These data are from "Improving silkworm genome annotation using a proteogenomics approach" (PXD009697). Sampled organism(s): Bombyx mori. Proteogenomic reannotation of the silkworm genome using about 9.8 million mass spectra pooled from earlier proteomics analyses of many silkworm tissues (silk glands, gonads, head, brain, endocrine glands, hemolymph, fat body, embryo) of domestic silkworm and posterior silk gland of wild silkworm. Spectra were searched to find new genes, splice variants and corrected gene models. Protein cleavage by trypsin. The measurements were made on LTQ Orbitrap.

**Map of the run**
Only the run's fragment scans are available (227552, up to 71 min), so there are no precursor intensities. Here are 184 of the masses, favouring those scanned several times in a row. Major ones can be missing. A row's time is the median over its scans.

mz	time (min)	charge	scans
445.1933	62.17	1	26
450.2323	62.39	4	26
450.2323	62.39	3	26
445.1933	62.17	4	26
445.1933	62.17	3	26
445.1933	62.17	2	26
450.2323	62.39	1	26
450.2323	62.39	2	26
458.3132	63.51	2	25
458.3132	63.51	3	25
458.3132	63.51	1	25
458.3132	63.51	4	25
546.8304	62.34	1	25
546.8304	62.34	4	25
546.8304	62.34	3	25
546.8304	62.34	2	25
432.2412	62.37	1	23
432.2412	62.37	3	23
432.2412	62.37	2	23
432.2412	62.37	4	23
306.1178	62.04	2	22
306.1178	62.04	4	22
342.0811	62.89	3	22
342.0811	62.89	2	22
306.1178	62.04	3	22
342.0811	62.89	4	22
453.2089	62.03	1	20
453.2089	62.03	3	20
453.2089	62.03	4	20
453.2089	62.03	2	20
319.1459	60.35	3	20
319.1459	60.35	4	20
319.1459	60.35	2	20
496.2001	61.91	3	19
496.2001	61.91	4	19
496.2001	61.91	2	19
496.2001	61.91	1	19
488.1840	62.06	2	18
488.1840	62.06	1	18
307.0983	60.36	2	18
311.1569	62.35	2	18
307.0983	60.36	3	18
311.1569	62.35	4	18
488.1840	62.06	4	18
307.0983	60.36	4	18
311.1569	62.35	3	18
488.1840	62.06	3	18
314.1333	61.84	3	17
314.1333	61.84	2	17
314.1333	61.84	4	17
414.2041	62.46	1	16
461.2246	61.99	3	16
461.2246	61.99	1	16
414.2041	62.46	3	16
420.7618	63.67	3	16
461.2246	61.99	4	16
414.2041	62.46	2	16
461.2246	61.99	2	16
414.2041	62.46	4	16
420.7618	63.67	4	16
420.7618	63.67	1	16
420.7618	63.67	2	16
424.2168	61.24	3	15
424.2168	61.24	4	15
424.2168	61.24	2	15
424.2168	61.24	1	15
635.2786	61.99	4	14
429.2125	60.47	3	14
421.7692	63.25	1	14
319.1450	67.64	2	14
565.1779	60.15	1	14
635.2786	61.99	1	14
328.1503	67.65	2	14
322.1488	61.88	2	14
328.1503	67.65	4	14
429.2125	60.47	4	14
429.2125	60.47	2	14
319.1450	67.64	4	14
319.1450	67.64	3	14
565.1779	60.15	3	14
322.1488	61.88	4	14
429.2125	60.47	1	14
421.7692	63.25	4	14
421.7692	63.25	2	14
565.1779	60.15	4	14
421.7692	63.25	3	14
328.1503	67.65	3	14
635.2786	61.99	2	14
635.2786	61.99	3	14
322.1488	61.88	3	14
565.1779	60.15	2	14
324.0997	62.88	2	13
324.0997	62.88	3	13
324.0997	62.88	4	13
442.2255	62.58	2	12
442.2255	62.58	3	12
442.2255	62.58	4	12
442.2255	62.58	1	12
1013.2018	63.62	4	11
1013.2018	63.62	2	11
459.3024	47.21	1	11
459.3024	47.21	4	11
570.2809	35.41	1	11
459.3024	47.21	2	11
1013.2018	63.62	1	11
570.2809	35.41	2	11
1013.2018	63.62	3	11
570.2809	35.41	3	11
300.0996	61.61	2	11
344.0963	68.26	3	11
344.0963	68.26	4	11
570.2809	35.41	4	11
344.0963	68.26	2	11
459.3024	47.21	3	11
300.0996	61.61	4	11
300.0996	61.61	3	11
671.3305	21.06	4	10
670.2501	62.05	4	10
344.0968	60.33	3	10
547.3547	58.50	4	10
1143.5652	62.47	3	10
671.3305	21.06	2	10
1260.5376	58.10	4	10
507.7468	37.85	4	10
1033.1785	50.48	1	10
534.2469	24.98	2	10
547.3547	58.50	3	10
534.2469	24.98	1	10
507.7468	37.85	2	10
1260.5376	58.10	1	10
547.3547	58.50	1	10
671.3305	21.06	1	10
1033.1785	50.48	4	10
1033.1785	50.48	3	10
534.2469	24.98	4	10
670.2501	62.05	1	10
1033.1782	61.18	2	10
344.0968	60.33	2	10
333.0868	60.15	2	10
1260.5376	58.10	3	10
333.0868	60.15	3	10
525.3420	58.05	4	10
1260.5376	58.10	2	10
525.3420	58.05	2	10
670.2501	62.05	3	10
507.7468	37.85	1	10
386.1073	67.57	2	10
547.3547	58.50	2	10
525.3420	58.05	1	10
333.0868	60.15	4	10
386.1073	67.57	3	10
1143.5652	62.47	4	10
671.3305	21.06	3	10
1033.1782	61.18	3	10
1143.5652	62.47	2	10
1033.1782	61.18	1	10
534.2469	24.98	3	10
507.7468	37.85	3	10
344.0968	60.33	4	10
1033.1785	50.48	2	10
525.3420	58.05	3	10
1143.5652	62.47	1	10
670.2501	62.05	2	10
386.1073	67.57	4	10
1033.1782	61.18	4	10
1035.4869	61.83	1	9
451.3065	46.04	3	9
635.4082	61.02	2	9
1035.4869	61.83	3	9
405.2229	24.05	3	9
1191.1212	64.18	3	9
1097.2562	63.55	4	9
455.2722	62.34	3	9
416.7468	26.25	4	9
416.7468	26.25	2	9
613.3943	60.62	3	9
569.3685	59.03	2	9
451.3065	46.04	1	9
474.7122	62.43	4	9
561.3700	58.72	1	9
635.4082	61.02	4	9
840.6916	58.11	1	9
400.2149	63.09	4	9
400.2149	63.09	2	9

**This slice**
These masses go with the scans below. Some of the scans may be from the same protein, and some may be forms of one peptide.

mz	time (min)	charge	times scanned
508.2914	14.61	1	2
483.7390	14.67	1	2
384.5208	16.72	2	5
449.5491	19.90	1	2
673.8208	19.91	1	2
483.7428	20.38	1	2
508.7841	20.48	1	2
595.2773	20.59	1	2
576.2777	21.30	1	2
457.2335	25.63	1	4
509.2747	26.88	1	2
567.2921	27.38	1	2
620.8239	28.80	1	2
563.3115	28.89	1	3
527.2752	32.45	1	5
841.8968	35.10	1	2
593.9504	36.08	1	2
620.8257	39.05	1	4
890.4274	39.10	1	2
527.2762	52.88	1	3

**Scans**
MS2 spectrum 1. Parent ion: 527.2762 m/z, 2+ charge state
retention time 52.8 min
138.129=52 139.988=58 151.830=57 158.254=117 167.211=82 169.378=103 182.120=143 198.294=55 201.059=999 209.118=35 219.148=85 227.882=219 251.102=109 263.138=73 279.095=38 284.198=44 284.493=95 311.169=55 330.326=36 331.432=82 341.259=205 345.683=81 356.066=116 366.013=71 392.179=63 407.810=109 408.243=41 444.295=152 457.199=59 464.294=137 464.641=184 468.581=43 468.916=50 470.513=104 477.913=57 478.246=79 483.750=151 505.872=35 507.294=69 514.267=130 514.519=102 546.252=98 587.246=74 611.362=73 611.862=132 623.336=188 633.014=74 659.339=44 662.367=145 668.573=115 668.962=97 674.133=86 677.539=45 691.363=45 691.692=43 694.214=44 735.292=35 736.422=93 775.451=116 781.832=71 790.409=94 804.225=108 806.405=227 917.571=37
Peak identities: none made
Candidate: unidentified

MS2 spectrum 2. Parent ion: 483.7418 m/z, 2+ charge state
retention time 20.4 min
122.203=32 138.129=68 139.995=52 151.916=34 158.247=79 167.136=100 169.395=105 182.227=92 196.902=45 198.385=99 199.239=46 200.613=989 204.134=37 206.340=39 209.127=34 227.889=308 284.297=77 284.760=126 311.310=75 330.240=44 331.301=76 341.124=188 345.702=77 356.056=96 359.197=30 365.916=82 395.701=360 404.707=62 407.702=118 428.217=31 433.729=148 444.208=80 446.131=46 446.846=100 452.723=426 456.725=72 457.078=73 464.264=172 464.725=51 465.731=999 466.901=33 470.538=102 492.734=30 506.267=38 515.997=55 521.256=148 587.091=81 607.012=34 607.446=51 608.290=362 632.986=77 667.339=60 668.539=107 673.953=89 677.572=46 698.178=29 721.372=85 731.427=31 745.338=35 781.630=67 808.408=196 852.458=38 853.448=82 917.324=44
Peak identities:
| m/z | ion |
|---|---|
| 204.134 | y2 +GK |
| 521.256 | y5 +STQ[Deamidated] |
| 608.290 | y6 +S |
| 721.372 | y7 +L |
| 808.408 | y8 +S |
| 404.707 | y8^2+ |
| 359.197 | b4 |
| 395.701 | y8-H2O^2+ |
| 428.217 | b5-H2O |
| 745.338 | b8-H2O |
Candidate: GTSLSSTQ[Deamidated]GK
Confidence: probable, 95%

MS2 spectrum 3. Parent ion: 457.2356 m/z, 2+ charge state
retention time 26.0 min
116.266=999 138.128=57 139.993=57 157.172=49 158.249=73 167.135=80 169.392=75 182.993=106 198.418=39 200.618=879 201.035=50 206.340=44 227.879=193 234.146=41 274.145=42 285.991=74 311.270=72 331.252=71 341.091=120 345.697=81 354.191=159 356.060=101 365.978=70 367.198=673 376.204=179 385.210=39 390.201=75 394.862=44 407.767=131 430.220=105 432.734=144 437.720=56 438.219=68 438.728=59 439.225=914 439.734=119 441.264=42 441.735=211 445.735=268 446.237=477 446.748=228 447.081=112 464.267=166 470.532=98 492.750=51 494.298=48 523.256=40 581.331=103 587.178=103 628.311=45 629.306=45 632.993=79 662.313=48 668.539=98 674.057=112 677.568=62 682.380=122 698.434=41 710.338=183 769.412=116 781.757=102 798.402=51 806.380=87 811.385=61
Peak identities:
| m/z | ion |
|---|---|
| 234.146 | y2 +SK |
| 494.298 | y4 +FI |
| 581.331 | y5 +S |
| 682.380 | y6 +T |
| 769.412 | y7 +S |
| 385.210 | y7^2+ |
| 376.204 | y7-H2O^2+ |
| 662.313 | b7-H2O |
Candidate: SGSTSFISK
Confidence: likely, 80%

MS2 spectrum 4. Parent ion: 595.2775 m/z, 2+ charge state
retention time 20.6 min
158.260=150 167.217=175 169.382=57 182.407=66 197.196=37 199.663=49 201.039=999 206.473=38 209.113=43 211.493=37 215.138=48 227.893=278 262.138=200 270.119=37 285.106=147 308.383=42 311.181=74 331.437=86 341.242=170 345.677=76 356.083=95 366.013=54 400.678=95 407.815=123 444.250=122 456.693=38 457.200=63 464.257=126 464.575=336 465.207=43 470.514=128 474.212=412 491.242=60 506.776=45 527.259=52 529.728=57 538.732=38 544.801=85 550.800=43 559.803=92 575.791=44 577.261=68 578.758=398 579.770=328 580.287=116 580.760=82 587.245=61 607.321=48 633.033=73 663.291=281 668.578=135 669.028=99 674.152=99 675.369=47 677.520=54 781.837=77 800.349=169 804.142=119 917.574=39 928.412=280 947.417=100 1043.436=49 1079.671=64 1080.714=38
Peak identities:
| m/z | ion |
|---|---|
| 262.138 | y2 +N[Deamidated]K |
| 663.291 | y6 |
| 800.349 | y7 +H |
| 400.678 | y7^2+ |
| 947.417 | y8 +F |
| 474.212 | y8^2+ |
| 538.732 | y9^2+ +E |
| 527.259 | b4 |
| 928.412 | b8 |
| 1043.436 | b9 +N[Deamidated] |
| 465.207 | y8-H2O^2+ |
| 529.728 | y9-H2O^2+ |
| 580.287 | b5-H2O |
| 215.138 | a2 |
Candidate: LEFHATNDN[Deamidated]K
Confidence: confident, 98%

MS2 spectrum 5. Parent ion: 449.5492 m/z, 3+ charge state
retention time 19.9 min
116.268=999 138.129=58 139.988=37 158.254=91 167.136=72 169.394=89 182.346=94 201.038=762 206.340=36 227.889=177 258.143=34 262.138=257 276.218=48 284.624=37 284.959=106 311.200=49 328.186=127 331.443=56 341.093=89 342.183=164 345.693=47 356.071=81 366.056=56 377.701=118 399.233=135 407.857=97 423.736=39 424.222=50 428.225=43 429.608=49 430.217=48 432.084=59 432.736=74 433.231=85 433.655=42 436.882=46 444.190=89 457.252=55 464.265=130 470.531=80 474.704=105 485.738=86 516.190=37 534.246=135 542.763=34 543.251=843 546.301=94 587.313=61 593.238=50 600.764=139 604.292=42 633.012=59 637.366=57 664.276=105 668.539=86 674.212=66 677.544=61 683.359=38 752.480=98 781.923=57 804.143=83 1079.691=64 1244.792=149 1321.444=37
Peak identities:
| m/z | ion |
|---|---|
| 262.138 | y2 +N[Deamidated]K |
| 593.238 | y5 +TN[Deamidated]D |
| 664.276 | y6 +A |
| 474.704 | y8^2+ +FH |
| 399.233 | b3 +RLE |
| 546.301 | b4 +F |
| 683.359 | b5 +H |
| 342.183 | b5^2+ |
| 377.701 | b6^2+ +A |
| 428.225 | b7^2+ +T |
| 485.738 | b8^2+ +N[Deamidated] |
| 543.251 | b9^2+ +D |
| 600.764 | b10^2+ +N[Deamidated] |
| 534.246 | b9-H2O^2+ |
Candidate: RLEFHATN[Deamidated]DN[Deamidated]K
Confidence: confident, 98%

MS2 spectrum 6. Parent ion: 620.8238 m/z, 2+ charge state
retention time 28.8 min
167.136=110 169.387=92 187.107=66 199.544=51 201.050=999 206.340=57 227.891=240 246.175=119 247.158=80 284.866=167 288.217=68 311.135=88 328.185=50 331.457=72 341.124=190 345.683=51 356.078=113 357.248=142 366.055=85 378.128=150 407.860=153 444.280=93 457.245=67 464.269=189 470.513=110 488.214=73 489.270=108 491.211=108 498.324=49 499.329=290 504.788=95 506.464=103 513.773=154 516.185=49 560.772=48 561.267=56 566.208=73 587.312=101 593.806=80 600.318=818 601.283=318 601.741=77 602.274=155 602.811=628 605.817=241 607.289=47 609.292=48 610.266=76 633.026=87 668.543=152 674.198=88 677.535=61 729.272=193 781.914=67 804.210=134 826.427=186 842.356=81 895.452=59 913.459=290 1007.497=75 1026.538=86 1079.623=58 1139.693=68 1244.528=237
Peak identities:
| m/z | ion |
|---|---|
| 826.427 | y8 |
| 913.459 | y9 +S |
| 1026.538 | y10 +L |
| 513.773 | y10^2+ |
| 328.185 | b3 +N[Deamidated]VL |
| 1007.497 | b10 |
| 895.452 | y9-H2O |
| 187.107 | a2 |
Candidate: N[Deamidated]VLSGSTSFISK
Confidence: possible, 60%

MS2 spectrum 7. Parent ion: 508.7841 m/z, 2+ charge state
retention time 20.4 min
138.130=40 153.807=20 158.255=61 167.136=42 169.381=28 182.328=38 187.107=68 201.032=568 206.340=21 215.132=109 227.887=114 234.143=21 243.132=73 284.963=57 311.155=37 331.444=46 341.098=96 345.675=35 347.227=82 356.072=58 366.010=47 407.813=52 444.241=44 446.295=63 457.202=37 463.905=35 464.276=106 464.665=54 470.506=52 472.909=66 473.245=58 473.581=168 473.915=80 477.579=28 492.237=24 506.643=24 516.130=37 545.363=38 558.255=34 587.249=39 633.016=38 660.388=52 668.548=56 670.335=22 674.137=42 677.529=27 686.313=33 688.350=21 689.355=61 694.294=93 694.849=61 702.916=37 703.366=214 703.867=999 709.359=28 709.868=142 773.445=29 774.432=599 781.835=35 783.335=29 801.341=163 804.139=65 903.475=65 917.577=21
Peak identities:
| m/z | ion |
|---|---|
| 234.143 | y2 +SK |
| 347.227 | y3 +L |
| 446.295 | y4 +V |
| 545.363 | y5 +V |
| 660.388 | y6 +N[Deamidated] |
| 774.432 | y7 +N |
| 903.475 | y8 +E |
| 243.132 | b2 +LE |
| 670.335 | b6 |
Candidate: LENN[Deamidated]VVLSK
Confidence: probable, 95%

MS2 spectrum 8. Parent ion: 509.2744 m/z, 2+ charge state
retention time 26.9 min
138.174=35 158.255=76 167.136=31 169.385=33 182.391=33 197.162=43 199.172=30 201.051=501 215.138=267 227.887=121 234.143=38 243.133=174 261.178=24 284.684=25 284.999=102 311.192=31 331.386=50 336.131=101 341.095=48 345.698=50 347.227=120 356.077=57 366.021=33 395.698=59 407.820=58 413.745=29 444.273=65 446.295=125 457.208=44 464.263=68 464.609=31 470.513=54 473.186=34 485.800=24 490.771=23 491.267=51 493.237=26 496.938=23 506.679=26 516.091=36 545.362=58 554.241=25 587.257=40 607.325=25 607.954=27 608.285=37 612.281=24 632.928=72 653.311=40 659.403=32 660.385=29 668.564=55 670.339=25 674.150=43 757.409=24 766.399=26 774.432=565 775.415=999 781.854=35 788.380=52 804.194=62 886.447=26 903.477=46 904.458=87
Against scan 7, this peptide measures about 0.98 Da heavier. The peaks in common include that scan's b2, y2, y3, y4, y5 and y6. Shifted by that mass: that scan's y7 to 775.415, y8 to 904.458.
Peak identities:
| m/z | ion |
|---|---|
| 234.143 | y2 +SK |
| 347.227 | y3 +L |
| 446.295 | y4 +V |
| 545.362 | y5 +V |
| 660.385 | y6 +N[Deamidated] |
| 775.415 | y7 +N[Deamidated] |
| 904.458 | y8 +E |
| 243.133 | b2 +LE |
| 473.186 | b4 +N[Deamidated]N[Deamidated] |
| 757.409 | y7-H2O |
| 886.447 | y8-H2O |
| 554.241 | b5-H2O |
| 653.311 | b6-H2O |
| 766.399 | b7-H2O |
| 215.138 | a2 |
Candidate: LEN[Deamidated]N[Deamidated]VVLSK
Confidence: confident, 99%

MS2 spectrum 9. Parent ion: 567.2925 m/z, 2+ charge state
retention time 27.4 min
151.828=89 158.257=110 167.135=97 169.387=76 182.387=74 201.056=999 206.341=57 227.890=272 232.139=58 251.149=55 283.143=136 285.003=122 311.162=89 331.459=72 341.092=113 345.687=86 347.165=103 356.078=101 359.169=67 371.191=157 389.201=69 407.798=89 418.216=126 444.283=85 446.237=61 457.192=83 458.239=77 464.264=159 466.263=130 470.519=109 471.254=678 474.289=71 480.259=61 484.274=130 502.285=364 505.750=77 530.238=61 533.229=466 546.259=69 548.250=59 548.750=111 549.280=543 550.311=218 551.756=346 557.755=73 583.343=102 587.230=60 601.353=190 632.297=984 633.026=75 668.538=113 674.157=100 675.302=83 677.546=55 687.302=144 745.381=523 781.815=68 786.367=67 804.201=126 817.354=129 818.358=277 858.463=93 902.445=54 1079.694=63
Peak identities:
| m/z | ion |
|---|---|
| 232.139 | y2 +GR |
| 347.165 | y3 +D |
| 533.229 | y5 +DA |
| 632.297 | y6 +V |
| 745.381 | y7 +I |
| 858.463 | y8 +L |
| 480.259 | y9^2+ +T |
| 389.201 | b4 |
| 502.285 | b5 +I |
| 601.353 | b6 +V |
| 902.445 | b9 +DAD |
| 471.254 | y9-H2O^2+ |
| 371.191 | b4-H2O |
| 484.274 | b5-H2O |
| 583.343 | b6-H2O |
| 474.289 | a5 |
Candidate: SSTLIVDADGR
Confidence: confident, 99%

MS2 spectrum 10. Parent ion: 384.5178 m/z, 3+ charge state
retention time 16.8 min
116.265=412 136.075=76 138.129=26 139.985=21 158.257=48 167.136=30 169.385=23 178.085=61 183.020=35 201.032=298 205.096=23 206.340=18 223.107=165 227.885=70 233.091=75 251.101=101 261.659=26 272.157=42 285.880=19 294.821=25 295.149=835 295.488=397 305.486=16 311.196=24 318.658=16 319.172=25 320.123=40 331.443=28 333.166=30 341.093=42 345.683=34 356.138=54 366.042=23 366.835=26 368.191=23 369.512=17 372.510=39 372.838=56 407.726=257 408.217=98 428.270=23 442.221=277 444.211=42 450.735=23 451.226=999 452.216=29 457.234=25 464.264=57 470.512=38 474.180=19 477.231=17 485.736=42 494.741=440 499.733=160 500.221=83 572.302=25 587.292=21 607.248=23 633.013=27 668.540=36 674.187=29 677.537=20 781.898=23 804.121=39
Peak identities:
| m/z | ion |
|---|---|
| 428.270 | y3 +RPR |
| 451.226 | y8^2+ |
| 494.741 | y9^2+ +S |
| 251.101 | b2 +YS |
| 442.221 | y8-H2O^2+ |
| 485.736 | y9-H2O^2+ |
| 233.091 | b2-H2O |
| 320.123 | b3-H2O |
| 223.107 | a2 |
| 136.075 | imm. Y |
Candidate: YSSPSSN[Deamidated]RPR
Confidence: unlikely, 30%

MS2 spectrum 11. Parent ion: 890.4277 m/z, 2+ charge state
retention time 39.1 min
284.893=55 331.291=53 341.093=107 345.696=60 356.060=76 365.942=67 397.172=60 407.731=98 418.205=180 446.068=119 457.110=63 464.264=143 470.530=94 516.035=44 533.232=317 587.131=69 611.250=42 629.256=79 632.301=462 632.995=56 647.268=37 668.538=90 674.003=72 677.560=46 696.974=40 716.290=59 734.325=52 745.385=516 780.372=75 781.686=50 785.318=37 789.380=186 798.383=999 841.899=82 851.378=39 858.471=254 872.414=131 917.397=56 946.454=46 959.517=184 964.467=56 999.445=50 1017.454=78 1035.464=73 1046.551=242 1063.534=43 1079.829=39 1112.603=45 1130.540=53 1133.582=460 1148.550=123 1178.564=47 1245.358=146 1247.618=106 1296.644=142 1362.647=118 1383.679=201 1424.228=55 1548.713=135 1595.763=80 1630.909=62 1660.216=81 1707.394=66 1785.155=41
Relative to scan 9, the neutral mass is about 646.27 Da heavier. The peaks in common include that scan's y5, y6, y7 and y8. Shifted by that mass: that scan's b4 to 1035.464 (b10 here), b5 to 1148.550 (b11 here), b6 to 1247.618 (b12 here), b9 to 1548.713 (b15 here).
Peak identities:
| m/z | ion |
|---|---|
| 418.205 | y4 |
| 533.232 | y5 +D |
| 632.301 | y6 +V |
| 745.385 | y7 +I |
| 858.471 | y8 +L |
| 959.517 | y9 +T |
| 1046.551 | y10 +S |
| 1133.582 | y11 +S |
| 1296.644 | y12 +Y |
| 1383.679 | y13 +S |
| 1595.763 | y15 +PD |
| 798.383 | y15^2+ |
| 841.899 | y16^2+ +S |
| 397.172 | b4 |
| 647.268 | b6 +SY |
| 1035.464 | b10 |
| 1148.550 | b11 +I |
| 1247.618 | b12 +V |
| 1362.647 | b13 +D |
| 1548.713 | b15 +AD |
| 789.380 | y15-H2O^2+ |
| 629.256 | b6-H2O |
| 716.290 | b7-H2O |
| 1017.454 | b10-H2O |
| 1130.540 | b11-H2O |
Candidate: PSPDSYSSTLIVDADGR
Confidence: confident, 99%

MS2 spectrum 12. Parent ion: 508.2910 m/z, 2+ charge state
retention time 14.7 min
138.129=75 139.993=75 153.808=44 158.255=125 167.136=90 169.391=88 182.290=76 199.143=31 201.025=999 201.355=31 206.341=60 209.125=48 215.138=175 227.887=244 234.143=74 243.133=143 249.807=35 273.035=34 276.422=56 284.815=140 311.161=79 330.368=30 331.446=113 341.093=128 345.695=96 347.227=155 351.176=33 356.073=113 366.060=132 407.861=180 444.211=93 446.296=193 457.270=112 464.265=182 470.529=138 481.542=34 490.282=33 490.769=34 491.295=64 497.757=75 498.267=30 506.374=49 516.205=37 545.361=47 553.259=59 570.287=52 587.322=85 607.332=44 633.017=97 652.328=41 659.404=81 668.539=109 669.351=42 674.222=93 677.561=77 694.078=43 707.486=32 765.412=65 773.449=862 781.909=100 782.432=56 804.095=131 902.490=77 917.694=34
Compared with scan 7, this peptide measures about 0.99 Da lighter. Shared peaks include that scan's b2, y2, y3, y4 and y5. Shifted by that mass: that scan's b6 to 669.351, y6 to 659.404, y7 to 773.449, y8 to 902.490.
Peak identities:
| m/z | ion |
|---|---|
| 234.143 | y2 +SK |
| 347.227 | y3 +L |
| 446.296 | y4 +V |
| 545.361 | y5 +V |
| 659.404 | y6 +N |
| 773.449 | y7 +N |
| 902.490 | y8 +E |
| 243.133 | b2 +LE |
| 570.287 | b5 +NNV |
| 669.351 | b6 +V |
| 782.432 | b7 +L |
| 553.259 | b5-NH3 |
| 652.328 | b6-NH3 |
| 765.412 | b7-NH3 |
| 215.138 | a2 |
Candidate: LENNVVLSK
Confidence: confident, 99%

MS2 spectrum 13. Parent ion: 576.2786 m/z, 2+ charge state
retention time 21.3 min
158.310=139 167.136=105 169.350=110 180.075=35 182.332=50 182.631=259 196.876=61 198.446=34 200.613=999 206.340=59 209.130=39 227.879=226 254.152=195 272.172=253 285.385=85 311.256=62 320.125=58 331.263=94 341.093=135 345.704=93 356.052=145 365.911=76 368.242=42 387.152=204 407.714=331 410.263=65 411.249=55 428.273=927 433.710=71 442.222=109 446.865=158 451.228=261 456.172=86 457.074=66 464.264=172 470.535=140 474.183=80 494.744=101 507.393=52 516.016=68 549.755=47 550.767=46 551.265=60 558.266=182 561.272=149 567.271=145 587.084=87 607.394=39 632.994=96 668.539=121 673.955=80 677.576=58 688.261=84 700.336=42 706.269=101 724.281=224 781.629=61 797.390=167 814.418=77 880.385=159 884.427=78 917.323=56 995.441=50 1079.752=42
Peak identities:
| m/z | ion |
|---|---|
| 272.172 | y2 +PR |
| 428.273 | y3 +R |
| 814.418 | y7 |
| 407.714 | y7^2+ |
| 451.228 | y8^2+ +S |
| 494.744 | y9^2+ +S |
| 724.281 | b7 |
| 880.385 | b8 +R |
| 410.263 | y3-H2O |
| 411.249 | y3-NH3 |
| 700.336 | y6-NH3 |
| 797.390 | y7-NH3 |
| 884.427 | y8-NH3 |
| 442.222 | y8-H2O^2+ |
| 320.125 | b3-H2O |
| 706.269 | b7-H2O |
| 567.271 | prec-H2O^2+ |
| 387.152 | int PSSN[Deamidated] |
Candidate: YSSPSSN[Deamidated]RPR
Confidence: confident, 99%

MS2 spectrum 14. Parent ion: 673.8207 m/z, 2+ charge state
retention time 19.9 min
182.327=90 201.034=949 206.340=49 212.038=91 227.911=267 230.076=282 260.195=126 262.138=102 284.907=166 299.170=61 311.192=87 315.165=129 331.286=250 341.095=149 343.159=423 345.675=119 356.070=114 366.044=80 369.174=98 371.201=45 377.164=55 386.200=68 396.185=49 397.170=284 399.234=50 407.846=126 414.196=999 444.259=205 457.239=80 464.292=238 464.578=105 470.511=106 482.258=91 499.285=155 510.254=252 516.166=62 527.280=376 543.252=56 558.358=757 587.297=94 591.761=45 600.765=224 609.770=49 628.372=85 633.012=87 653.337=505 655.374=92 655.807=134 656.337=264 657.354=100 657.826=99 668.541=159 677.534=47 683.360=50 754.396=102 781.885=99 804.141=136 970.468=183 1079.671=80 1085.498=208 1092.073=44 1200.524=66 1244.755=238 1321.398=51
The same neutral mass as scan 5, at another charge and at about the same time. The peaks in common include that scan's b3, b5, b9^2+, b10^2+ and y2.
Peak identities:
| m/z | ion |
|---|---|
| 262.138 | y2 +N[Deamidated]K |
| 377.164 | y3 +D |
| 399.234 | b3 +RLE |
| 683.360 | b5 +FH |
| 754.396 | b6 +A |
| 970.468 | b8 +TN[Deamidated] |
| 1085.498 | b9 +D |
| 543.252 | b9^2+ |
| 1200.524 | b10 +N[Deamidated] |
| 600.765 | b10^2+ |
| 591.761 | b10-H2O^2+ |
Candidate: RLEFHATN[Deamidated]DN[Deamidated]K
Confidence: likely, 70%

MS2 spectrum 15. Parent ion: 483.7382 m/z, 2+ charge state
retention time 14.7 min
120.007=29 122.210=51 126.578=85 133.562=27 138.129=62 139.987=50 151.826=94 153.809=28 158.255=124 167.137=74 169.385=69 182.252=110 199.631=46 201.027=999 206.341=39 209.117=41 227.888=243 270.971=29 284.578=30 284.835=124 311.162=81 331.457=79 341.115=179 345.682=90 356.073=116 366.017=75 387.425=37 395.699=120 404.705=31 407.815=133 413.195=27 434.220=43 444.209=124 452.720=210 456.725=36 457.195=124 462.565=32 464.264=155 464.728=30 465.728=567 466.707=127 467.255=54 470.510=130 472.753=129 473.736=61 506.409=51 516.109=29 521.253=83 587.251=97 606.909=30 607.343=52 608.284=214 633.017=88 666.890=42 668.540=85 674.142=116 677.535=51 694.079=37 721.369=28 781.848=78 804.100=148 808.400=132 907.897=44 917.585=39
The same precursor as scan 2, but 6 min earlier. Recurring here: scan 2's y5, y6, y7, y8 and y8^2+.
Peak identities:
| m/z | ion |
|---|---|
| 434.220 | y4 |
| 521.253 | y5 +S |
| 608.284 | y6 +S |
| 721.369 | y7 +L |
| 808.400 | y8 +S |
| 404.705 | y8^2+ |
| 395.699 | y8-H2O^2+ |
Candidate: GTSLSSTQ[Deamidated]GK
Confidence: likely, 65%

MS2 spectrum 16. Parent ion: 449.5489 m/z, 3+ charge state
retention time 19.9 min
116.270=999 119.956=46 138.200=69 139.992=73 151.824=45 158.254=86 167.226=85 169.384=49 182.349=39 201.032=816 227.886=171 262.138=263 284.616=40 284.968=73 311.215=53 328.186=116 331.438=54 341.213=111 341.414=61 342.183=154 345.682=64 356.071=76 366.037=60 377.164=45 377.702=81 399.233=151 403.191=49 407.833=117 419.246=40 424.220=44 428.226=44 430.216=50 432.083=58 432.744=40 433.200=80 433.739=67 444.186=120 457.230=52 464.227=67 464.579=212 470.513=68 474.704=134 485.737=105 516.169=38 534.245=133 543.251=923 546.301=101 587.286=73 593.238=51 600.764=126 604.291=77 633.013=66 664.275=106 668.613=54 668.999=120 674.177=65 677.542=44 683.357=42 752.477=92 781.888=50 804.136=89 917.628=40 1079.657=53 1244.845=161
Same precursor as scan 5 and at about the same time. Recurring here: scan 5's b7^2+, b8^2+, b9^2+, b10^2+, y2, y5, y6 and y8^2+.
Peak identities:
| m/z | ion |
|---|---|
| 262.138 | y2 +N[Deamidated]K |
| 377.164 | y3 +D |
| 593.238 | y5 +TN[Deamidated] |
| 664.275 | y6 +A |
| 474.704 | y8^2+ +FH |
| 399.233 | b3 +RLE |
| 546.301 | b4 +F |
| 683.357 | b5 +H |
| 342.183 | b5^2+ |
| 377.702 | b6^2+ +A |
| 428.226 | b7^2+ +T |
| 485.737 | b8^2+ +N[Deamidated] |
| 543.251 | b9^2+ +D |
| 600.764 | b10^2+ +N[Deamidated] |
| 534.245 | b9-H2O^2+ |
Candidate: RLEFHATN[Deamidated]DN[Deamidated]K
Confidence: confident, 99%

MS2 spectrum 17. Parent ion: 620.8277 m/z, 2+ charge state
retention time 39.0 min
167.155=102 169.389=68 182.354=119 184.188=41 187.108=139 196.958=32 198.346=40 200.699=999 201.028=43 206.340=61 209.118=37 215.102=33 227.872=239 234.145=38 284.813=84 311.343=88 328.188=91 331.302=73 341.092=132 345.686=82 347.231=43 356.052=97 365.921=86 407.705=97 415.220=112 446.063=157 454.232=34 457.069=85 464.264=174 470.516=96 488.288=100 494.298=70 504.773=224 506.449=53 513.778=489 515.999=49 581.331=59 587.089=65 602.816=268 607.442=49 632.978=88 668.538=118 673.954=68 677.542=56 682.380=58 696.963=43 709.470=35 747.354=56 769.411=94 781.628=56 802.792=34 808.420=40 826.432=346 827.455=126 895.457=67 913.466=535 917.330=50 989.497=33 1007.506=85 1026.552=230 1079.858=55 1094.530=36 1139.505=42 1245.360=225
Peak identities:
| m/z | ion |
|---|---|
| 234.145 | y2 +SK |
| 347.231 | y3 +I |
| 494.298 | y4 +F |
| 581.331 | y5 +S |
| 682.380 | y6 +T |
| 769.411 | y7 +S |
| 826.432 | y8 +G |
| 913.466 | y9 +S |
| 1026.552 | y10 +L |
| 513.778 | y10^2+ |
| 215.102 | b2 +N[Deamidated]V |
| 328.188 | b3 +L |
| 415.220 | b4 +S |
| 747.354 | b8 |
| 1007.506 | b10 +FI |
| 1094.530 | b11 +S |
| 808.420 | y8-H2O |
| 895.457 | y9-H2O |
| 504.773 | y10-H2O^2+ |
| 454.232 | b5-H2O |
| 989.497 | b10-H2O |
| 187.108 | a2 |
Candidate: N[Deamidated]VLSGSTSFISK
Confidence: confident, 98%

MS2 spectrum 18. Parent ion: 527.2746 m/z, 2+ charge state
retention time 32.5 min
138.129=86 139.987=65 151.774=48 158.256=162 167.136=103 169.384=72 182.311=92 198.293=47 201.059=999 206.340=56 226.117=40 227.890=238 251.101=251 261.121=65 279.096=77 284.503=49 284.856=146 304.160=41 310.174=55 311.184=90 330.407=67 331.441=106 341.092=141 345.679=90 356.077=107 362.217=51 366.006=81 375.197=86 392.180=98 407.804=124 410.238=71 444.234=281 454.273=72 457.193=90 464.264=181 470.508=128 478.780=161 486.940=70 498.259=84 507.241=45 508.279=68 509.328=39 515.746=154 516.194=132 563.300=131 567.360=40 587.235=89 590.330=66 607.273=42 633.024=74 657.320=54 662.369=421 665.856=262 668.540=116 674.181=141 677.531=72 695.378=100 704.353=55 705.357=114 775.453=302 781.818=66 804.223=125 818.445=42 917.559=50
Peak identities:
| m/z | ion |
|---|---|
| 563.300 | y5 |
| 662.369 | y6 +V |
| 775.453 | y7 +I |
| 279.096 | b2 +N[Deamidated]Y |
| 392.180 | b3 +I |
| 251.101 | a2 |
Candidate: N[Deamidated]YIVEISSK
Confidence: unlikely, 30%

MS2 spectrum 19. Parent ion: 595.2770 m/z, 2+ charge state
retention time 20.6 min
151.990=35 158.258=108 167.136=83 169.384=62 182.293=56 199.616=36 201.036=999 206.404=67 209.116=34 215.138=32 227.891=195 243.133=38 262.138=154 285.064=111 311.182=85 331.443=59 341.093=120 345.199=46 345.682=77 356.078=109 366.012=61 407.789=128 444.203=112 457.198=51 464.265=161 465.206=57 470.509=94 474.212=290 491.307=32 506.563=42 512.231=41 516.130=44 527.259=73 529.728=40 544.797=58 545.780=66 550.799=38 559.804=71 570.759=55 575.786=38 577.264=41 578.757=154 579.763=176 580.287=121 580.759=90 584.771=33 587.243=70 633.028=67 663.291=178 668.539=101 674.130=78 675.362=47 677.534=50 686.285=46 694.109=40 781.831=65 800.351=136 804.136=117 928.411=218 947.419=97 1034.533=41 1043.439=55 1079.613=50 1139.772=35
Same precursor as scan 4 and at about the same time. The peaks in common include scan 4's b4, b8, b9, y2, y6, y7, y8 and y8^2+.
Peak identities:
| m/z | ion |
|---|---|
| 262.138 | y2 +N[Deamidated]K |
| 663.291 | y6 |
| 800.351 | y7 +H |
| 947.419 | y8 +F |
| 474.212 | y8^2+ |
| 243.133 | b2 +LE |
| 527.259 | b4 +FH |
| 928.411 | b8 |
| 1043.439 | b9 +N[Deamidated] |
| 465.206 | y8-H2O^2+ |
| 529.728 | y9-H2O^2+ |
| 580.287 | b5-H2O |
| 215.138 | a2 |
Candidate: LEFHATNDN[Deamidated]K
Confidence: confident, 98%

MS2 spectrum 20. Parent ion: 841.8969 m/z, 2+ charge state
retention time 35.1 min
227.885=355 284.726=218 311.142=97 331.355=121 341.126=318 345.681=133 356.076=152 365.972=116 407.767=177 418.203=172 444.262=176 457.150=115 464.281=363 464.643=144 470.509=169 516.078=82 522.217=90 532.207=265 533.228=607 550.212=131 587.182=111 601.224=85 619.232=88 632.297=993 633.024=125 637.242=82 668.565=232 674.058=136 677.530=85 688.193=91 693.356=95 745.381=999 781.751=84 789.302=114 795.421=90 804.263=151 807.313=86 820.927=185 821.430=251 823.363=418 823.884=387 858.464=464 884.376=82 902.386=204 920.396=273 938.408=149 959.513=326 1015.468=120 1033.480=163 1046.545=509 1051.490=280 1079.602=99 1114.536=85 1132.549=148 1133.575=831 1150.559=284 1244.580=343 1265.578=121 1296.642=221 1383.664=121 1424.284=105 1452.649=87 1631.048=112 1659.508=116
Compared with scan 11, the neutral mass is about 97.06 Da lighter. Shared peaks include scan 11's y6, y7, y8, y9, y10, y11, y12 and y13. Shifted by that mass: that scan's b6 to 550.212 (b5 here), b10 to 938.408 (b9 here), b11 to 1051.490 (b10 here), b12 to 1150.559 (b11 here), b13 to 1265.578 (b12 here).
Peak identities:
| m/z | ion |
|---|---|
| 418.203 | y4 |
| 533.228 | y5 +D |
| 632.297 | y6 +V |
| 745.381 | y7 +I |
| 858.464 | y8 +L |
| 959.513 | y9 +T |
| 1046.545 | y10 +S |
| 1133.575 | y11 +S |
| 1296.642 | y12 +Y |
| 1383.664 | y13 +S |
| 550.212 | b5 |
| 637.242 | b6 +S |
| 938.408 | b9 +STL |
| 1051.490 | b10 +I |
| 1150.559 | b11 +V |
| 1265.578 | b12 +D |
| 532.207 | b5-H2O |
| 619.232 | b6-H2O |
| 807.313 | b8-H2O |
| 920.396 | b9-H2O |
| 1033.480 | b10-H2O |
| 1132.549 | b11-H2O |
| 522.217 | a5 |
Candidate: SPDSYSSTLIVDADGR
Confidence: confident, 99%

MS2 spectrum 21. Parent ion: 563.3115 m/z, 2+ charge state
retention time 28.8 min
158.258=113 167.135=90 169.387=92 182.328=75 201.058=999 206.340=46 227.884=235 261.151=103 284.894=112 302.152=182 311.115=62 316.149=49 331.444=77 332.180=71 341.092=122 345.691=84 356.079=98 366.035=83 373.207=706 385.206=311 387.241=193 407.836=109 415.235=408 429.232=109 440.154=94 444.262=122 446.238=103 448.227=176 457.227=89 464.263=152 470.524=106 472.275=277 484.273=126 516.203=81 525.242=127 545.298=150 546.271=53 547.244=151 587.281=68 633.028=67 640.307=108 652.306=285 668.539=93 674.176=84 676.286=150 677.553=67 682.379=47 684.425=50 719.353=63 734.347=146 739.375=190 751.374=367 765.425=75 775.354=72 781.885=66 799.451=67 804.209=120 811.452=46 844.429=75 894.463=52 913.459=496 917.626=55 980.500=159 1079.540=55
Peak identities:
| m/z | ion |
|---|---|
| 682.379 | y6 |
| 385.206 | y7^2+ +S |
| 913.459 | y9 +SG |
| 457.227 | y9^2+ |
| 545.298 | b6 |
| 448.227 | y9-H2O^2+ |
Candidate: VLSGSTSFISK
Confidence: possible, 45%

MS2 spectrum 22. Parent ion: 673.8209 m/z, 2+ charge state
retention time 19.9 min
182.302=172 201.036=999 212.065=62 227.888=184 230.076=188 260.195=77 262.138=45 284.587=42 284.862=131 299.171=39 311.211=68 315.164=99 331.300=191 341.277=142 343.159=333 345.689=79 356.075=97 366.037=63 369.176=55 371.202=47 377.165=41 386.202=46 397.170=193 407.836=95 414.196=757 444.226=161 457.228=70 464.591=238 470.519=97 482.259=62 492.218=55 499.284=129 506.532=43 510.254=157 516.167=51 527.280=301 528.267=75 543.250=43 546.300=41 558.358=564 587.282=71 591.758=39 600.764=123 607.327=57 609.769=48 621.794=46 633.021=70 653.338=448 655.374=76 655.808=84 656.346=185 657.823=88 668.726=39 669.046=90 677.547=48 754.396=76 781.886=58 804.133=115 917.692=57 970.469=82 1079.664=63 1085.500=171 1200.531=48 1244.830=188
Same neutral mass as scan 5, at another charge and at about the same time. The peaks in common include that scan's b4, b9^2+, b10^2+ and y2.
Peak identities:
| m/z | ion |
|---|---|
| 262.138 | y2 +N[Deamidated]K |
| 377.165 | y3 +D |
| 546.300 | b4 |
| 754.396 | b6 +HA |
| 970.469 | b8 +TN[Deamidated] |
| 1085.500 | b9 +D |
| 543.250 | b9^2+ |
| 1200.531 | b10 +N[Deamidated] |
| 600.764 | b10^2+ |
| 591.758 | b10-H2O^2+ |
Candidate: RLEFHATN[Deamidated]DN[Deamidated]K
Confidence: possible, 55%

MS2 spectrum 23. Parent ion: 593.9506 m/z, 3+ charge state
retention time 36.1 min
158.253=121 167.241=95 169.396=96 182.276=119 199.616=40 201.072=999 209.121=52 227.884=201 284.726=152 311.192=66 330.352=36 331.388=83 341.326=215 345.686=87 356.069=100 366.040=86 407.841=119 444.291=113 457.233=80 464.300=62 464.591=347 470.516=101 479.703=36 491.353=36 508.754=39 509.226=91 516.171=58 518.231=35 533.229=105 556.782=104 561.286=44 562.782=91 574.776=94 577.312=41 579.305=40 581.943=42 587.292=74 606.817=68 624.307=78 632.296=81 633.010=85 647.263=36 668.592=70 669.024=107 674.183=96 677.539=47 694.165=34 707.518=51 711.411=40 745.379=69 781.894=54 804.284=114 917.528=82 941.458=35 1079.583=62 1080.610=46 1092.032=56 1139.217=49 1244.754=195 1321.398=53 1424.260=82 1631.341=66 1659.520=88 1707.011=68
The same neutral mass as scan 11, at another charge, but 3 min earlier. Shared peaks include scan 11's b6, y5, y6 and y7.
Peak identities:
| m/z | ion |
|---|---|
| 533.229 | y5 |
| 632.296 | y6 +V |
| 745.379 | y7 +I |
| 647.263 | b6 |
Candidate: PSPDSYSSTLIVDADGR
Confidence: likely, 75%

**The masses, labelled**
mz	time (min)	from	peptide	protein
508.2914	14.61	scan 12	LENNVVLSK	Apolipophorins (A0A8R2AHC4)
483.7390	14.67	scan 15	GTSLSSTQ[Deamidated]GK (uncertain)	Apolipophorins (A0A8R2AHC4), if the peptide is right
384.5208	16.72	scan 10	YSSPSSN[Deamidated]RPR (only a guess)	Apolipophorins (A0A8R2AHC4), if the peptide is right
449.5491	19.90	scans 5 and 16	RLEFHATN[Deamidated]DN[Deamidated]K	Apolipophorins (A0A8R2AHC4)
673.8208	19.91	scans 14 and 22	RLEFHATN[Deamidated]DN[Deamidated]K (uncertain)	Apolipophorins (A0A8R2AHC4), if the peptide is right
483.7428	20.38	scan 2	GTSLSSTQ[Deamidated]GK	Apolipophorins (A0A8R2AHC4)
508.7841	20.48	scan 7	LENN[Deamidated]VVLSK	Apolipophorins (A0A8R2AHC4)
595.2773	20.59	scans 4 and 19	LEFHATNDN[Deamidated]K	Apolipophorins (A0A8R2AHC4)
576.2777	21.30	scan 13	YSSPSSN[Deamidated]RPR	Apolipophorins (A0A8R2AHC4)
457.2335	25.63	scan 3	SGSTSFISK (uncertain)	Apolipophorins (A0A8R2AHC4), if the peptide is right
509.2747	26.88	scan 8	LEN[Deamidated]N[Deamidated]VVLSK	Apolipophorins (A0A8R2AHC4)
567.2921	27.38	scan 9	SSTLIVDADGR	Apolipophorins (A0A8R2AHC4)
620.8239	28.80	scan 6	N[Deamidated]VLSGSTSFISK (uncertain)	Apolipophorins (A0A8R2AHC4), if the peptide is right
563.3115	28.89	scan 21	VLSGSTSFISK (only a guess)	Apolipophorins (A0A8R2AHC4), if the peptide is right
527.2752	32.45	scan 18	N[Deamidated]YIVEISSK (only a guess)	Apolipophorins (A0A8R2AHC4), if the peptide is right
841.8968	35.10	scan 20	SPDSYSSTLIVDADGR	Apolipophorins (A0A8R2AHC4)
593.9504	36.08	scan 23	PSPDSYSSTLIVDADGR (uncertain)	Apolipophorins (A0A8R2AHC4), if the peptide is right
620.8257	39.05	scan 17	N[Deamidated]VLSGSTSFISK	Apolipophorins (A0A8R2AHC4)
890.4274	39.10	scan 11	PSPDSYSSTLIVDADGR	Apolipophorins (A0A8R2AHC4)
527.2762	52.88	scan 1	unassigned	-

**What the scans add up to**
- Scans 2, 4, 5, 7, 8, 9, 11, 12, 13, 16, 17, 19 and 20: 9 peptides of Apolipophorins (A0A8R2AHC4). These scans cover residues 1848-1864, 1868-1876, 1885-1894, 1900-1909 and 1965-1987 of its 3317 residues. Scans 3, 6, 10, 14, 15, 18, 21, 22 and 23 may belong here too.